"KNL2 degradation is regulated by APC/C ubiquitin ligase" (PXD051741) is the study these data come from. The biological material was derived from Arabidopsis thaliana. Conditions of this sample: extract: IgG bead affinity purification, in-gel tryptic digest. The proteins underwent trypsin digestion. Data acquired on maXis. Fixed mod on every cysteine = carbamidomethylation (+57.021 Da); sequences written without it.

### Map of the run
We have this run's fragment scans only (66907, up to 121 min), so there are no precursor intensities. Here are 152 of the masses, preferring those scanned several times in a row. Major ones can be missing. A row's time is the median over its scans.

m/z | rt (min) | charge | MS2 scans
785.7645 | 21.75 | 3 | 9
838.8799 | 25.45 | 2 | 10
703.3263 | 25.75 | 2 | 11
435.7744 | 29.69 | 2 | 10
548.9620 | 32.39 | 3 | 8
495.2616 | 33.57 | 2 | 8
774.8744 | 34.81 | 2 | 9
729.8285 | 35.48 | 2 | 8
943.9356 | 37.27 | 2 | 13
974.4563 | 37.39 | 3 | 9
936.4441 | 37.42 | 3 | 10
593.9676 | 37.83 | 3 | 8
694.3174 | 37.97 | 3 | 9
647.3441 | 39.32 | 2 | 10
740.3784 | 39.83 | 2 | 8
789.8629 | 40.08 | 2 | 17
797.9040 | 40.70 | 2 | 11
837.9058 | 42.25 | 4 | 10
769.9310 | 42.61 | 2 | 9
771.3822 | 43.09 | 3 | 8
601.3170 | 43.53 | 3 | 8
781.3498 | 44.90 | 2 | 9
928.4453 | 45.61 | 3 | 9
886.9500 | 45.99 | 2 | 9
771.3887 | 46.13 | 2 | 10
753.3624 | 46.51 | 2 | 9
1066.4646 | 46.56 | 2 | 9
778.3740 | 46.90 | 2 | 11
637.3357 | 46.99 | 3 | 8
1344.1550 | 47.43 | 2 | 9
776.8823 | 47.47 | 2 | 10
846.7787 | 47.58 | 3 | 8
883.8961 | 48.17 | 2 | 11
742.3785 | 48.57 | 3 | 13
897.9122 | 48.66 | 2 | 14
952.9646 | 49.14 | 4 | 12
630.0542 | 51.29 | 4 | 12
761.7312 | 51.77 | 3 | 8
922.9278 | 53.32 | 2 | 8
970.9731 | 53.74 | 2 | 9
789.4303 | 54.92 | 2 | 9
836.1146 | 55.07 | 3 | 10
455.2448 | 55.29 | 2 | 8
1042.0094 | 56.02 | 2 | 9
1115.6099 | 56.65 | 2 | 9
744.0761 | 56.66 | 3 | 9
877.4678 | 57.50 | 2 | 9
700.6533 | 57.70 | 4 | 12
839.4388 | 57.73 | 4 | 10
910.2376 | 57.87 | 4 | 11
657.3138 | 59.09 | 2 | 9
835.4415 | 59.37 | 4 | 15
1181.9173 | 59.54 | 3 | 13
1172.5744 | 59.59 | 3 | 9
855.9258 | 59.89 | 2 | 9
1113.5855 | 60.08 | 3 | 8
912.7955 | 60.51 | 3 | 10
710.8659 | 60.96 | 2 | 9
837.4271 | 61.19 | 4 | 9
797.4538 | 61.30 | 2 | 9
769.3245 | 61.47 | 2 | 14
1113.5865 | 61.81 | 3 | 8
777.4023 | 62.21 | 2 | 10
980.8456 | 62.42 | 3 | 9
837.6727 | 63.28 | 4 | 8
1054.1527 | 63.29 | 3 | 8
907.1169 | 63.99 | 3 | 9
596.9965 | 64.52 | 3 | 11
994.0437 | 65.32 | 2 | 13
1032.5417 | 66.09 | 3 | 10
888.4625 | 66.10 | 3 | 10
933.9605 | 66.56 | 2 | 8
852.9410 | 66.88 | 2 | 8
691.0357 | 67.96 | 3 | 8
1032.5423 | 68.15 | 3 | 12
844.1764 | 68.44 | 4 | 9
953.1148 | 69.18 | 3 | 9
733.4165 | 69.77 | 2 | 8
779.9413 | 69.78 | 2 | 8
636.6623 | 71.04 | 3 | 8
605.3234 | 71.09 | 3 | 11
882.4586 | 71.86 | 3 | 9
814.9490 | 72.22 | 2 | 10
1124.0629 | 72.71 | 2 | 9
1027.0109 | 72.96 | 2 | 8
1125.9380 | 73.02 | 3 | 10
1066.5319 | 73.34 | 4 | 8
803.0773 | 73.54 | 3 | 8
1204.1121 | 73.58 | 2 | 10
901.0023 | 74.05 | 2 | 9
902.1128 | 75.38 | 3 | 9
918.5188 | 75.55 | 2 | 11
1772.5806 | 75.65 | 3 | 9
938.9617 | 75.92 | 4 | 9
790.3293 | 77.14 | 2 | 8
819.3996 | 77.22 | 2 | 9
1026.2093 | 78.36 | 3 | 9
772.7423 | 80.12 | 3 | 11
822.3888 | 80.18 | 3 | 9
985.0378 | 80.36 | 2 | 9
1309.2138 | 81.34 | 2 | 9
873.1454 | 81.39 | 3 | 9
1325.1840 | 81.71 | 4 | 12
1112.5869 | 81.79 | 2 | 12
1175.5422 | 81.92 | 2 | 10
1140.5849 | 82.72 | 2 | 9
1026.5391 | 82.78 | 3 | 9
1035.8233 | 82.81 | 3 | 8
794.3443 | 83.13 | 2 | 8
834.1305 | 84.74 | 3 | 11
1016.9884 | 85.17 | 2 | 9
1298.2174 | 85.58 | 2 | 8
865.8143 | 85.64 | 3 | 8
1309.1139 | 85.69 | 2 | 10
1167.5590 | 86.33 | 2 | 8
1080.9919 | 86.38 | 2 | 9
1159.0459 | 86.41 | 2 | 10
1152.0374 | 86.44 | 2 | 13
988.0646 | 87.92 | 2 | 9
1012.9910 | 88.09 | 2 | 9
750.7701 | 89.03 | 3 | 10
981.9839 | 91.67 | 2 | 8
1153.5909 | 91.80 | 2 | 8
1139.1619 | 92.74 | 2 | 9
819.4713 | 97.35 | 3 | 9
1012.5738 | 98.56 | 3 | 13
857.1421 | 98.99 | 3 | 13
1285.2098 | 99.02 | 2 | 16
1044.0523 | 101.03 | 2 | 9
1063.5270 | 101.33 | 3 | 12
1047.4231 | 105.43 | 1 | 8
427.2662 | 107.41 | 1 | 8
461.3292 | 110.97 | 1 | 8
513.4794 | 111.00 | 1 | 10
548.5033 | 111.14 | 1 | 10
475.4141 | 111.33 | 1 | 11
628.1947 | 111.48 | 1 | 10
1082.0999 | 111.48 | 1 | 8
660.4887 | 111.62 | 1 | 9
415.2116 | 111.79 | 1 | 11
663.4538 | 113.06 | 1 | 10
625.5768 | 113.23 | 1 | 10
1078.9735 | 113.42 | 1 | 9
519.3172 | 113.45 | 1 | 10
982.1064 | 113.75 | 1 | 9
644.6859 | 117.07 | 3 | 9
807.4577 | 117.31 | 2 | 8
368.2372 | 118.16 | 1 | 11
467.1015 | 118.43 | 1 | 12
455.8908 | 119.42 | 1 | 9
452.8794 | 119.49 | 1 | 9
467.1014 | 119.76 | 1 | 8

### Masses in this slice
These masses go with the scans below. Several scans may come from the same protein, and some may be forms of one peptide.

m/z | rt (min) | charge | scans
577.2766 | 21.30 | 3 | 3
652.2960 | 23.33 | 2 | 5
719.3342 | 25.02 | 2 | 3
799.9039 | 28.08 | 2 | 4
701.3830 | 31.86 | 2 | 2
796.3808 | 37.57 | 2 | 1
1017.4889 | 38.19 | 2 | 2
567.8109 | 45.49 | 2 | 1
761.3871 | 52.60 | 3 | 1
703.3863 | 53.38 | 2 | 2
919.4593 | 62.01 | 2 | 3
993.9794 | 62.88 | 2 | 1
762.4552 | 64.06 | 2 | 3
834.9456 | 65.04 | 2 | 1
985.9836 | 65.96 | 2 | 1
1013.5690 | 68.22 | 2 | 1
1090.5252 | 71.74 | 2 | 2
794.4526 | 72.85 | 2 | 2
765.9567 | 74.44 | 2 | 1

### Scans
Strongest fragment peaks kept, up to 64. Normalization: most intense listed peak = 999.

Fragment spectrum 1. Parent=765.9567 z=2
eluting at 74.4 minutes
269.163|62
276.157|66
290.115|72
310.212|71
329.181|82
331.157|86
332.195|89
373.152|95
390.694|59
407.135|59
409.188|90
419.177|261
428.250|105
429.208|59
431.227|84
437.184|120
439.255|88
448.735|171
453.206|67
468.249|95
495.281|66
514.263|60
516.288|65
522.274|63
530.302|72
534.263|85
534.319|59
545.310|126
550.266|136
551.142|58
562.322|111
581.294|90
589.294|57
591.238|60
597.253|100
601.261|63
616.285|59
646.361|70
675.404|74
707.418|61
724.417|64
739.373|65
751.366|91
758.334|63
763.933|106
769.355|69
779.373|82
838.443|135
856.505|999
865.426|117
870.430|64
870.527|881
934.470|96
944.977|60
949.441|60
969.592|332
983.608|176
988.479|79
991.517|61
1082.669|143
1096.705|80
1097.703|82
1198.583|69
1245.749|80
Fragment assignments: y5 at 646.361 | y7 at 856.505 | y8 at 969.592 | y9 at 1082.669 | y10 at 1245.749 | b5 at 562.322 | b6 at 675.404 | b4-H2O at 431.227 | internal PIV at 310.212
Best hit: TLAYLLPIVQLMR [90%]

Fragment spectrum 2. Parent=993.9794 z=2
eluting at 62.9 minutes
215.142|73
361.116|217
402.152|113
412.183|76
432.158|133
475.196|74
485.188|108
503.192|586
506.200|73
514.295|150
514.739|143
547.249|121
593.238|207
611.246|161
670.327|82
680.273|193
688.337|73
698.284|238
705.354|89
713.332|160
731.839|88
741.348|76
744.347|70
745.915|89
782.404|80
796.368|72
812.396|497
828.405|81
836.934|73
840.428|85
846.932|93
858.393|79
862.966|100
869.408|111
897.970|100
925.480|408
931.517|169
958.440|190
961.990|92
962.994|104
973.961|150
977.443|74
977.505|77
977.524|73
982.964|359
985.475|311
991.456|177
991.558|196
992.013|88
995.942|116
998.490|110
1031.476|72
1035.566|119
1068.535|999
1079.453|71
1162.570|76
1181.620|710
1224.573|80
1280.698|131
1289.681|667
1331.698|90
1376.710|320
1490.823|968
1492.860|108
Fragment assignments: y11 at 1289.681 | y12 at 1376.710 | y16++ at 846.932 | b6 at 611.246 | b7 at 698.284 | b6-CH4SO at 547.249 | b6-H2O at 593.238 | b7-H2O at 680.273 | b10-H2O at 977.443 | p-NH3++ at 985.475
Best hit: FM(ox)TSGASPLSPEVMEFLK [60%]

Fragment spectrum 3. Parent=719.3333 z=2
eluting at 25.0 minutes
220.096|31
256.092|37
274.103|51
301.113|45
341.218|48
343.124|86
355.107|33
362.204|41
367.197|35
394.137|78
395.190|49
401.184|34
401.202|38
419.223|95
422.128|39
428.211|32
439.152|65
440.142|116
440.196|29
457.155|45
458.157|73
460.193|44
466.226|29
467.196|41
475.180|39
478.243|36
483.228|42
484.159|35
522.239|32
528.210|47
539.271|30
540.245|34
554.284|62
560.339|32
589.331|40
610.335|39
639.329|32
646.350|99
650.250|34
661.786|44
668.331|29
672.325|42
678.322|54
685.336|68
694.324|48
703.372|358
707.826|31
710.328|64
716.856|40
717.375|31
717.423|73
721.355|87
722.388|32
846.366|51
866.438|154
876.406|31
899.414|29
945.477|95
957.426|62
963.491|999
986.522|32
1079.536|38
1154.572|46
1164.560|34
Fragment assignments: y4 at 362.204 | y5 at 419.223 | y7 at 589.331 | y8 at 646.350 | y9 at 703.372 | y10 at 866.438 | y11 at 963.491 | y12++ at 539.271 | y13 at 1164.560 | b3 at 274.103 | b5 at 475.180 | y11-H2O at 945.477 | b3-H2O at 256.092 | b4-H2O at 343.124 | b5-NH3 at 458.157 | p-H2O++ at 710.328
Best hit: GESSNPYGGGLGTGGK [99%]

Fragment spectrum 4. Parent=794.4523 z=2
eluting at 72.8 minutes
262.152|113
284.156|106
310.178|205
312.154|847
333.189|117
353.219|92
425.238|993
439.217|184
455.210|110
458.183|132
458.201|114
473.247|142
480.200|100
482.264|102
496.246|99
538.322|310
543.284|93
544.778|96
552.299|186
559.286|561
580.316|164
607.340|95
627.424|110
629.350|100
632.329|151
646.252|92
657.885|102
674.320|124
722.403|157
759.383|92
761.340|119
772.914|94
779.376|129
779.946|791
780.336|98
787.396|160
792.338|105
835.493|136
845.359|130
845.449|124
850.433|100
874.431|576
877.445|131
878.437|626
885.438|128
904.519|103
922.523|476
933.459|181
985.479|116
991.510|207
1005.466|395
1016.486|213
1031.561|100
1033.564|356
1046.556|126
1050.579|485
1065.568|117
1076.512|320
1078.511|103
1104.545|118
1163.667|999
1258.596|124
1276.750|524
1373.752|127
Fragment assignments: y2 at 310.178 | y3 at 439.217 | y4 at 552.299 | y6 at 722.403 | y7 at 835.493 | y8 at 922.523 | y9 at 1050.579 | y10 at 1163.667 | y11 at 1276.750 | b3 at 312.154 | b4 at 425.238 | b5 at 538.322 | y8-H2O at 904.519 | y9-NH3 at 1033.564 | a3 at 284.156
Best hit: DPVLLQSLGLLEYK [99%]

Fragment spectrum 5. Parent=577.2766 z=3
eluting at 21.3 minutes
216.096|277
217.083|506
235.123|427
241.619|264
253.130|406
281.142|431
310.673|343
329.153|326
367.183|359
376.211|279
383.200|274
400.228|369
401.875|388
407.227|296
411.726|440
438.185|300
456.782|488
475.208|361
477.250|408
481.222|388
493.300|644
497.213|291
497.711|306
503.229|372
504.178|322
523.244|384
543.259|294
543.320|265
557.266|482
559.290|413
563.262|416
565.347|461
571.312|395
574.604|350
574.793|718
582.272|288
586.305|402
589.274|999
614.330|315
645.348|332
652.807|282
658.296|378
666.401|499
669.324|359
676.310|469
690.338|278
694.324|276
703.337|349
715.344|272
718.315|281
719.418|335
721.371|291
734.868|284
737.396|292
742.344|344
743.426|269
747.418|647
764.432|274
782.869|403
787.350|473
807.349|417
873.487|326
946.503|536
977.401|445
Fragment assignments: y2 at 253.130 | y5 at 565.347 | y6 at 666.401 | y12++ at 652.807 | y15++ at 787.350 | b3 at 329.153 | b5 at 589.274 | b6 at 676.310 | b9 at 977.401 | b6-H2O at 658.296
Best hit: RGDPYSEGDSTALKPH [99%]

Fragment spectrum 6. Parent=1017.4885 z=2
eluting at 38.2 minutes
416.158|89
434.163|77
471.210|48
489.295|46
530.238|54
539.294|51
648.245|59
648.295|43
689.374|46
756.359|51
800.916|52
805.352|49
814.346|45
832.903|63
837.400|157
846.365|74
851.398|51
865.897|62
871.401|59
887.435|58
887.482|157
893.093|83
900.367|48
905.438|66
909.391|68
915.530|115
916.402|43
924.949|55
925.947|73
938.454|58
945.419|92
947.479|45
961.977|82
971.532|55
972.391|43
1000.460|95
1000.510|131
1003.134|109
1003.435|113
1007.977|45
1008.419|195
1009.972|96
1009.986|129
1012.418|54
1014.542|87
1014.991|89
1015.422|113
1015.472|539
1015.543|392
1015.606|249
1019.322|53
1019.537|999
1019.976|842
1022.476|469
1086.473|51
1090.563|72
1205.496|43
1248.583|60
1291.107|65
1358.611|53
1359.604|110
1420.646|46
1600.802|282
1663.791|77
Fragment assignments: y5 at 489.295 | y9 at 887.482 | y16 at 1600.802 | y16++ at 800.916 | y18++ at 924.949 | b4 at 434.163 | b8 at 846.365 | b9 at 945.419 | y17-NH3++ at 865.897 | b4-H2O at 416.158 | b10-NH3 at 1015.422
Best hit: GQTM(ox)PDSLVSDPETATVAAK [90%]

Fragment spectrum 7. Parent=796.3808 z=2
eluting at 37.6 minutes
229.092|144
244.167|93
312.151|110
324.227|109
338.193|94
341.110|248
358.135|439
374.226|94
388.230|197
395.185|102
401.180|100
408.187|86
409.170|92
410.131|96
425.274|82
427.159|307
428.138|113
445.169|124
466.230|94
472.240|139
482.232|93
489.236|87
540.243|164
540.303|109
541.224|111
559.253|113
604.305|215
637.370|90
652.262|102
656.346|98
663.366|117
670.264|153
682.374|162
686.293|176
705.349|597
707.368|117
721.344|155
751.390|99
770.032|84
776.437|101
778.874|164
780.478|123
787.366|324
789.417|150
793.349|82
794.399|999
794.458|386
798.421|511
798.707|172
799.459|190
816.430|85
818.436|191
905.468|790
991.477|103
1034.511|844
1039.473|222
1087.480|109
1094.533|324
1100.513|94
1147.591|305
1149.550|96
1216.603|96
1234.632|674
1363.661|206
Fragment assignments: y3 at 388.230 | y5 at 604.305 | y6 at 705.349 | y7 at 818.436 | y8 at 905.468 | y9 at 1034.511 | y10 at 1147.591 | y11 at 1234.632 | y12 at 1363.661 | b2 at 229.092 | b3 at 358.135 | b4 at 445.169 | b3-NH3 at 341.110 | b4-H2O at 427.159 | b4-NH3 at 428.138 | b5-H2O at 540.243 | b5-NH3 at 541.224 | b6-NH3 at 670.264
Best hit: NNESLESLTTDNVR [99%]

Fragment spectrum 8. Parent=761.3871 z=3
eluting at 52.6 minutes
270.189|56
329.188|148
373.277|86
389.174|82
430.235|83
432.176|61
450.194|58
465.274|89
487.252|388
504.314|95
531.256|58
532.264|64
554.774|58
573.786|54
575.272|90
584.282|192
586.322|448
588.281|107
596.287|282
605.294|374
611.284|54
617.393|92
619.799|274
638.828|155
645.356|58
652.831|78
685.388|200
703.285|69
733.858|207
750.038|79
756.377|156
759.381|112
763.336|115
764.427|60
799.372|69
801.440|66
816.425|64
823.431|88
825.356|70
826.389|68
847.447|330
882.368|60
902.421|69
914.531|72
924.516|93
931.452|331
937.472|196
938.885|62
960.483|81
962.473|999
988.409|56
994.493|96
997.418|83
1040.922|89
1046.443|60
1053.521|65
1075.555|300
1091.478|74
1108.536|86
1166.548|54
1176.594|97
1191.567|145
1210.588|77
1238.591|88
Fragment assignments: y3 at 329.188 | y4 at 430.235 | y5 at 487.252 | y6 at 586.322 | y7 at 685.388 | y8 at 816.425 | y9 at 931.452 | b2 at 270.189 | b7 at 826.389 | b9 at 1053.521 | b10++ at 584.282 | b11 at 1238.591 | b11++ at 619.799 | b13++ at 733.858 | b14++ at 799.372 | b10-H2O++ at 575.272 | b11-NH3++ at 611.284
Best hit: IRPQEDSLNNAIDMVVGTPGR [99%]
Looks chimeric with: IITHPNFNGNTLDNDIMLIK, 3+, precursor 761.73. Ions: y3 at 373.277 | b4 at 465.274 | y4 at 504.314 | y5 at 617.393 | b7 at 823.431 | b8 at 937.472 | b9 at 994.493 | b10 at 1108.536

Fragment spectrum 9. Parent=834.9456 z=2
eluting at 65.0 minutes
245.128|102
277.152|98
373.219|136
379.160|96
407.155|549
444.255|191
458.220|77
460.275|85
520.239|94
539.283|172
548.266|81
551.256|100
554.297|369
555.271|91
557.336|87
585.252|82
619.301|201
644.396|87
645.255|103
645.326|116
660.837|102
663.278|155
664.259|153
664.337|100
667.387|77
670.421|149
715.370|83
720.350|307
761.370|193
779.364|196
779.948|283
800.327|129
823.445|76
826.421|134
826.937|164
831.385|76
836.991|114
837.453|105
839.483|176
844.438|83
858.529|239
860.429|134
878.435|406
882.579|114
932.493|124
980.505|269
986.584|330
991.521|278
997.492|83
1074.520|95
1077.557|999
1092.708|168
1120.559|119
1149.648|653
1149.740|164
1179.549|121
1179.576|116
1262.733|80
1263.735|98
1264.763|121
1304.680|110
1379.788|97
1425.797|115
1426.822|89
Fragment assignments: y4 at 460.275 | y6 at 644.396 | y8 at 858.529 | y9 at 986.584 | y10 at 1149.648 | y11 at 1262.733 | y12 at 1425.797 | b3 at 407.155 | b4 at 520.239 | b11-H2O at 1304.680 | a3 at 379.160 | y11 isotope at 1263.735
Best hit: NEYIYQTLALLEAK [99%]

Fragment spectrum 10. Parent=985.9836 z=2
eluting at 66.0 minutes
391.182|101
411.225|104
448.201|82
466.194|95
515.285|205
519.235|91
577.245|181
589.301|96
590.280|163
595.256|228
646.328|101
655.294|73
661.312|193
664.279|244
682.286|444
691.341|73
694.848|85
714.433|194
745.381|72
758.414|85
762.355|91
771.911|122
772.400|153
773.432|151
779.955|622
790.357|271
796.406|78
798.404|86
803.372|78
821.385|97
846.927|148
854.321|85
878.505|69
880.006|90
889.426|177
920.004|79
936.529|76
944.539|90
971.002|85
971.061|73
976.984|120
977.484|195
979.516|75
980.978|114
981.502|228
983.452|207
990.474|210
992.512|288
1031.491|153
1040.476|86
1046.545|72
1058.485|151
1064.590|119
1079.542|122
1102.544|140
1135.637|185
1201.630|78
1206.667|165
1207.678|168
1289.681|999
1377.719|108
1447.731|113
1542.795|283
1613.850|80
Fragment assignments: y8 at 992.512 | y9 at 1079.542 | y11 at 1289.681 | y15++ at 796.406 | y16++ at 846.927 | b6 at 595.256 | b7 at 682.286 | b6-H2O at 577.245 | b7-H2O at 664.279 | p-H2O++ at 976.984 | p-H2O++ isotope at 977.484
Best hit: FMTSGASPLSPEVMEFLK [90%]

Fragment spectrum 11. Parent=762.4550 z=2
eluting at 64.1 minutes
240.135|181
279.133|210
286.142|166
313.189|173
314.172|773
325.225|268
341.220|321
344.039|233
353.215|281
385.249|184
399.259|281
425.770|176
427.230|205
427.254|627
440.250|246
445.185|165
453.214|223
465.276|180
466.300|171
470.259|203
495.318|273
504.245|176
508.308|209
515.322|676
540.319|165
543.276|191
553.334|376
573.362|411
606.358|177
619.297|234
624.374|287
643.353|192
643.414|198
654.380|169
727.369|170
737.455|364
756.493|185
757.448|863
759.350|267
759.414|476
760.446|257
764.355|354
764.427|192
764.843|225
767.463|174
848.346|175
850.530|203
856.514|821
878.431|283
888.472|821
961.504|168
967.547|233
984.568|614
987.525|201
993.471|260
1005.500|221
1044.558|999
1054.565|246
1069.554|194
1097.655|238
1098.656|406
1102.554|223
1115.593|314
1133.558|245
Fragment assignments: y5 at 515.322 | y7 at 757.448 | y8 at 856.514 | y9 at 984.568 | y10 at 1097.655 | b3 at 314.172 | b4 at 427.254 | b7 at 767.463 | y9-NH3 at 967.547 | y10-H2O++ at 540.319 | a4 at 399.259 | internal LQV at 341.220 | internal QVLE at 470.259
Best hit: LEALLQVLEPSLAK [90%]

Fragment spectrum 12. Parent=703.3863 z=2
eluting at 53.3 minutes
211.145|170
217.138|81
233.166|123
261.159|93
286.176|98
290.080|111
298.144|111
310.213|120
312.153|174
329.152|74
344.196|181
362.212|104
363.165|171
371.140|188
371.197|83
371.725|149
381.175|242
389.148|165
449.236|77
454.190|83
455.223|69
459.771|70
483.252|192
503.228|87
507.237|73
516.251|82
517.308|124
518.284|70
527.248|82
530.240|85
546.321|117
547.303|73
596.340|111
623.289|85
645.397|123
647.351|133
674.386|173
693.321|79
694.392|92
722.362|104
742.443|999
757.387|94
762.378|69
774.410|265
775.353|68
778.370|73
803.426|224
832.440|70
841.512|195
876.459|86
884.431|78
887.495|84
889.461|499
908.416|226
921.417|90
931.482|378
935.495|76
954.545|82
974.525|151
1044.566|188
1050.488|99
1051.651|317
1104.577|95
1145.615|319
Fragment assignments: y6 at 674.386 | y8 at 931.482 | y9 at 1044.566 | y10 at 1145.615 | b2 at 261.159 | b7 at 803.426 | b3-H2O at 344.196 | a2 at 233.166
Best hit: FLTLQEADTLVR [90%]

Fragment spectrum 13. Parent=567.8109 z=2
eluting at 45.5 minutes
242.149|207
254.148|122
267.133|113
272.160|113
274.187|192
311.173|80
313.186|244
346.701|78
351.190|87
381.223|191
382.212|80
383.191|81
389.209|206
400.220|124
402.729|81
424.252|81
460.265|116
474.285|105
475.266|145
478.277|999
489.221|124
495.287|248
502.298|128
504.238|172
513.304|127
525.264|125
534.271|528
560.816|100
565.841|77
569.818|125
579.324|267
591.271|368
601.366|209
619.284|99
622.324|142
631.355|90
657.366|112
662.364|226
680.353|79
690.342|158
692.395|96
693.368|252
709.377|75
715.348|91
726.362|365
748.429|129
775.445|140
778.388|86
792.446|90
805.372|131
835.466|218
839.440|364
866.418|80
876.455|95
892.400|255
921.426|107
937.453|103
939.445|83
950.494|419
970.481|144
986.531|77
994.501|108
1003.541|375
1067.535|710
Fragment assignments: y4 at 502.298 | y5 at 601.366 | y6 at 748.429 | y7 at 835.466 | y8 at 950.494 | a3 at 272.160
Best hit: ALDSFVVVER [90%]
Looks chimeric with: QLLHFAVSDVSDDVR, 3+, precursor 567.62. Ions: b2 at 242.149 | y2 at 274.187 | y4 at 504.238 | y5 at 591.271 | y6 at 690.342 | y7 at 805.372 | y8 at 892.400

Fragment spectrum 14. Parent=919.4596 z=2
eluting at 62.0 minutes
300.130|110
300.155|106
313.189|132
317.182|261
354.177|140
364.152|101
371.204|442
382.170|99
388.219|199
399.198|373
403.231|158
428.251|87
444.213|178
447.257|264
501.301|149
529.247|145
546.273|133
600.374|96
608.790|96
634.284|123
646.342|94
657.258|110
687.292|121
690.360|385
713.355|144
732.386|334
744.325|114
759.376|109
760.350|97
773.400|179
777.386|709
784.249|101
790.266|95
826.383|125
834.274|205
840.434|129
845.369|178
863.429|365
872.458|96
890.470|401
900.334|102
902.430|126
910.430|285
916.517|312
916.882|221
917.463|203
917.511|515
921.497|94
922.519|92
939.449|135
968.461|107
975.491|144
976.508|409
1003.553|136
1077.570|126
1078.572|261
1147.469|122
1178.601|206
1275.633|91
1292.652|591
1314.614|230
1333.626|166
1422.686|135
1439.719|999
Fragment assignments: y3 at 403.231 | y6 at 732.386 | y7 at 863.429 | y8 at 976.508 | y9 at 1077.570 | y10 at 1178.601 | y11 at 1292.652 | y12 at 1439.719 | b3 at 300.130 | b4 at 399.198 | b5 at 546.273 | b9 at 975.491 | y11-NH3 at 1275.633 | y12-NH3 at 1422.686 | b4-NH3 at 382.170 | b5-NH3 at 529.247 | b7-NH3 at 744.325 | b8-NH3 at 845.369 | a4 at 371.204
Best hit: GQNVFNTTIMSEIIDR [99%]

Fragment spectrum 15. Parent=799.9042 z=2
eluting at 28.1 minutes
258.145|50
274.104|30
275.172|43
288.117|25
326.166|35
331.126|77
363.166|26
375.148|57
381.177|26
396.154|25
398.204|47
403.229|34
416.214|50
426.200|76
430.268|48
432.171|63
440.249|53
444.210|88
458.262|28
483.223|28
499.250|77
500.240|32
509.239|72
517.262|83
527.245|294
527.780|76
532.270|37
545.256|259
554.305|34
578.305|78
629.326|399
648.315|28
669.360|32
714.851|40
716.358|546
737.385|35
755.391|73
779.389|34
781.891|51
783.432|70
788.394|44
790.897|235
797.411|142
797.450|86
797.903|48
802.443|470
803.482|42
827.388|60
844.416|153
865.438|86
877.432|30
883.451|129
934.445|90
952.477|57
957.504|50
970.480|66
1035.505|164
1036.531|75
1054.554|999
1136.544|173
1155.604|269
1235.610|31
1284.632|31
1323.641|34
Fragment assignments: y2 at 275.172 | y3 at 403.229 | y4 at 532.270 | y5 at 629.326 | y6 at 716.358 | y7 at 844.416 | y8 at 957.504 | y9 at 1054.554 | y9++ at 527.780 | y10 at 1155.604 | y10++ at 578.305 | y11 at 1284.632 | y13++ at 714.851 | b3 at 258.145 | b5 at 444.210 | b6 at 545.256 | b8 at 755.391 | b9 at 883.451 | b10 at 970.480 | y7-NH3 at 827.388 | y9-H2O at 1036.531 | y12-H2O at 1323.641 | b5-H2O at 426.200 | b6-H2O at 527.245 | b8-H2O at 737.385 | b9-H2O at 865.438 | b10-H2O at 952.477 | a5 at 416.214 | a6 at 517.262 | p-H2O++ at 790.897 | internal SGE at 274.104 | internal GET at 288.117 | internal GSGE at 331.126 | internal SGET at 375.148 | internal TPLQ at 440.249 | internal PEQQ at 483.223
Best hit: LGSGETPLQSPEQQK [99%]

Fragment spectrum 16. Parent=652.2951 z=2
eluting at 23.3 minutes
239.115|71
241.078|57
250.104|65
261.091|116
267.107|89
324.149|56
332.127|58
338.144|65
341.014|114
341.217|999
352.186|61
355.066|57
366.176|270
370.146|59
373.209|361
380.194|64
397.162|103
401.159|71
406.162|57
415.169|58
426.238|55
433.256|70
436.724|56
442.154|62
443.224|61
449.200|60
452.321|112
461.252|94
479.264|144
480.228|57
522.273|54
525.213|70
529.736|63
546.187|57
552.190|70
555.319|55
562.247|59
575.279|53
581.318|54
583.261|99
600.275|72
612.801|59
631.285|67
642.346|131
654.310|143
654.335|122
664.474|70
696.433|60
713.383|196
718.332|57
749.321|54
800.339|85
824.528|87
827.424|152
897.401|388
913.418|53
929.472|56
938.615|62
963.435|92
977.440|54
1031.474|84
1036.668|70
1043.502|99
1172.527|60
Fragment assignments: y3 at 341.217 | y5 at 555.319 | y6 at 642.346 | y7 at 713.383 | y8 at 827.424 | y10 at 1043.502 | b2 at 261.091
Best hit: MEDTNASVDPPK [99%]

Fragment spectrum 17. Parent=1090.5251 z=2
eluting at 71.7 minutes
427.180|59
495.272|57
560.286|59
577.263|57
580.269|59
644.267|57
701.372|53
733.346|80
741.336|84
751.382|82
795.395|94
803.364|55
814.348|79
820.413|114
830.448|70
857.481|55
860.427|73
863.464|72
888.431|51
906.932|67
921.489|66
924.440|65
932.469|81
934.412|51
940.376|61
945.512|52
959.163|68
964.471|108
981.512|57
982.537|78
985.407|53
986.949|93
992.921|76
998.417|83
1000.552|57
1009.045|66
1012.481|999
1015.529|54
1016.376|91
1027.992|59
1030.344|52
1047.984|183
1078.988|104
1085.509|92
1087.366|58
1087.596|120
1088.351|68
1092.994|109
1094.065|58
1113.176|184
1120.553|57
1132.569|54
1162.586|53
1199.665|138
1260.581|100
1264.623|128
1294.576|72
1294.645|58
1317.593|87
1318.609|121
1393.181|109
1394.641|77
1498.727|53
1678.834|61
Fragment assignments: y10 at 1260.581 | y11 at 1317.593 | y16++ at 906.932 | y18++ at 1012.481 | b6 at 580.269 | b9 at 863.464 | b12 at 1132.569 | y7-NH3 at 934.412 | b8-NH3 at 733.346
Best hit: GVPNPDGIIGPDPFYFGFDR [90%]

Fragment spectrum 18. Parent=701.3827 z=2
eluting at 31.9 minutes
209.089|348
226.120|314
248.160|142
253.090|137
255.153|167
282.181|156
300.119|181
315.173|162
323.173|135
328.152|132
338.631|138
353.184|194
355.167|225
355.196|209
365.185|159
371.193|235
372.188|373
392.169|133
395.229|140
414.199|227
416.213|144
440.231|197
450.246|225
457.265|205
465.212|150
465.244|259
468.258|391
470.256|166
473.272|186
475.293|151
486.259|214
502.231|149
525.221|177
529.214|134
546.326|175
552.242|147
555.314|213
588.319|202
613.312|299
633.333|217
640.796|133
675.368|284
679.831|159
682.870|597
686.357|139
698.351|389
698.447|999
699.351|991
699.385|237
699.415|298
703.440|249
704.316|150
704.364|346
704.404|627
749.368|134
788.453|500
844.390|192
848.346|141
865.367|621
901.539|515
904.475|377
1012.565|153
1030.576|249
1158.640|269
Fragment assignments: y4 at 475.293 | y5 at 546.326 | y6 at 675.368 | y7 at 788.453 | y8 at 901.539 | y9 at 1030.576 | y10 at 1158.640 | b3 at 372.188 | y9-H2O at 1012.565 | b2-H2O at 226.120 | b6-H2O++ at 355.196 | internal QEI-H2O at 353.184 | internal QEI at 371.193
Best hit: DKQEILEAQLSK [99%]

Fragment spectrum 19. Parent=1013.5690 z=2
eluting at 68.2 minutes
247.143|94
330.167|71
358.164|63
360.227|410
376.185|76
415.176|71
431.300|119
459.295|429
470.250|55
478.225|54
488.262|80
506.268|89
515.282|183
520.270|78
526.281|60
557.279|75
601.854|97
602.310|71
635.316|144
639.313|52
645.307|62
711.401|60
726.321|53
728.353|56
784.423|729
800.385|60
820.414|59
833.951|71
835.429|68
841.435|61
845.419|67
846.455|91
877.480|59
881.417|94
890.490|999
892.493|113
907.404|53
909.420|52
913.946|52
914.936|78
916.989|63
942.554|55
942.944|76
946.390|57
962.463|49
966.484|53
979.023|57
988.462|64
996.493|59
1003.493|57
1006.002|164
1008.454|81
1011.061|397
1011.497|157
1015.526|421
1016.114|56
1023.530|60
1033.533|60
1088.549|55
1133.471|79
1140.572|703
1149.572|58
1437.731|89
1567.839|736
Fragment assignments: y14 at 1567.839 | y14++ at 784.423 | y15++ at 833.951 | b2 at 247.143 | b3 at 360.227 | b4 at 459.295 | a4 at 431.300
Best hit: FVLVPGTQVQIDQLLAER [60%]

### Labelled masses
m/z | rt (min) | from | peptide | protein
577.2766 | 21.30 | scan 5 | RGDPYSEGDSTALKPH | EIF4G
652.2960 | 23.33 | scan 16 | MEDTNASVDPPK | NUP1
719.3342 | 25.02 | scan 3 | GESSNPYGGGLGTGGK | NUP1
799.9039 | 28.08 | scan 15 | LGSGETPLQSPEQQK | NUP1
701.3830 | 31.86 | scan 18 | DKQEILEAQLSK | Proline-rich receptor-like kinase, putative (DUF1421) (F4J3J5)
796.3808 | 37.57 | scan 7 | NNESLESLTTDNVR | RH39
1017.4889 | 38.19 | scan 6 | GQTM(ox)PDSLVSDPETATVAAK | EIF4G
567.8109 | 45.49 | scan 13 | ALDSFVVVER | NAGS1 (or a close relative)
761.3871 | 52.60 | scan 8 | IRPQEDSLNNAIDMVVGTPGR | RH39
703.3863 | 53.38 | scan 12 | FLTLQEADTLVR | NAGS1
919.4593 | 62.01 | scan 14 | GQNVFNTTIMSEIIDR | Proline-rich receptor-like kinase, putative (DUF1421) (F4J3J5)
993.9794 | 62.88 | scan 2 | FM(ox)TSGASPLSPEVMEFLK (uncertain) | LACS6, if the peptide is right
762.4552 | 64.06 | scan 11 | LEALLQVLEPSLAK | RH39
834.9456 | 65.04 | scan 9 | NEYIYQTLALLEAK | HCF107
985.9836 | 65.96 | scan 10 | FMTSGASPLSPEVMEFLK | LACS6
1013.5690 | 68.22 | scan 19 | FVLVPGTQVQIDQLLAER (uncertain) | NAGS1, if the peptide is right
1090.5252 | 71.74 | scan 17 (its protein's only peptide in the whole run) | GVPNPDGIIGPDPFYFGFDR | NPC1 (rests on one peptide)
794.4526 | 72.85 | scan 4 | DPVLLQSLGLLEYK | HCF107
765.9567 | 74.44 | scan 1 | TLAYLLPIVQLMR | RH39

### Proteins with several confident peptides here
- Scans 1, 7, 8 and 11: 4 peptides of DEAD-box ATP-dependent RNA helicase 39 (RH39, Q56X76). These scans cover residues 163-175, 229-249, 356-369 and 492-505 of its 621 residues.
- Scans 3, 15 and 16: 3 peptides of Nuclear pore complex protein NUP1 (NUP1, Q9CAF4). These scans cover residues 7-22, 86-100 and 131-142 of its 1309 residues.
- Scans 4 and 9: 2 peptides of Protein high chlorophyll fluorescent 107 (HCF107, Q8RWG2). These scans cover residues 304-317 and 406-419 of its 652 residues.
- Scans 5 and 6: 2 peptides of Eukaryotic translation initiation factor 4G (EIF4G, Q76E23). These scans cover residues 392-407 and 641-660 of its 1727 residues.
- Scans 12 and 13: 2 peptides of Probable amino-acid acetyltransferase NAGS1, chloroplastic (NAGS1, Q84JF4). These scans cover residues 300-311 and 483-492 of its 609 residues. 1 of the peptides could also come from a close relative. Scan 19 may belong here too.
- Scans 14 and 18: 2 peptides of Proline-rich receptor-like kinase, putative (DUF1421) (At3g01560, F4J3J5). These scans cover residues 121-136 and 207-218 of its 511 residues.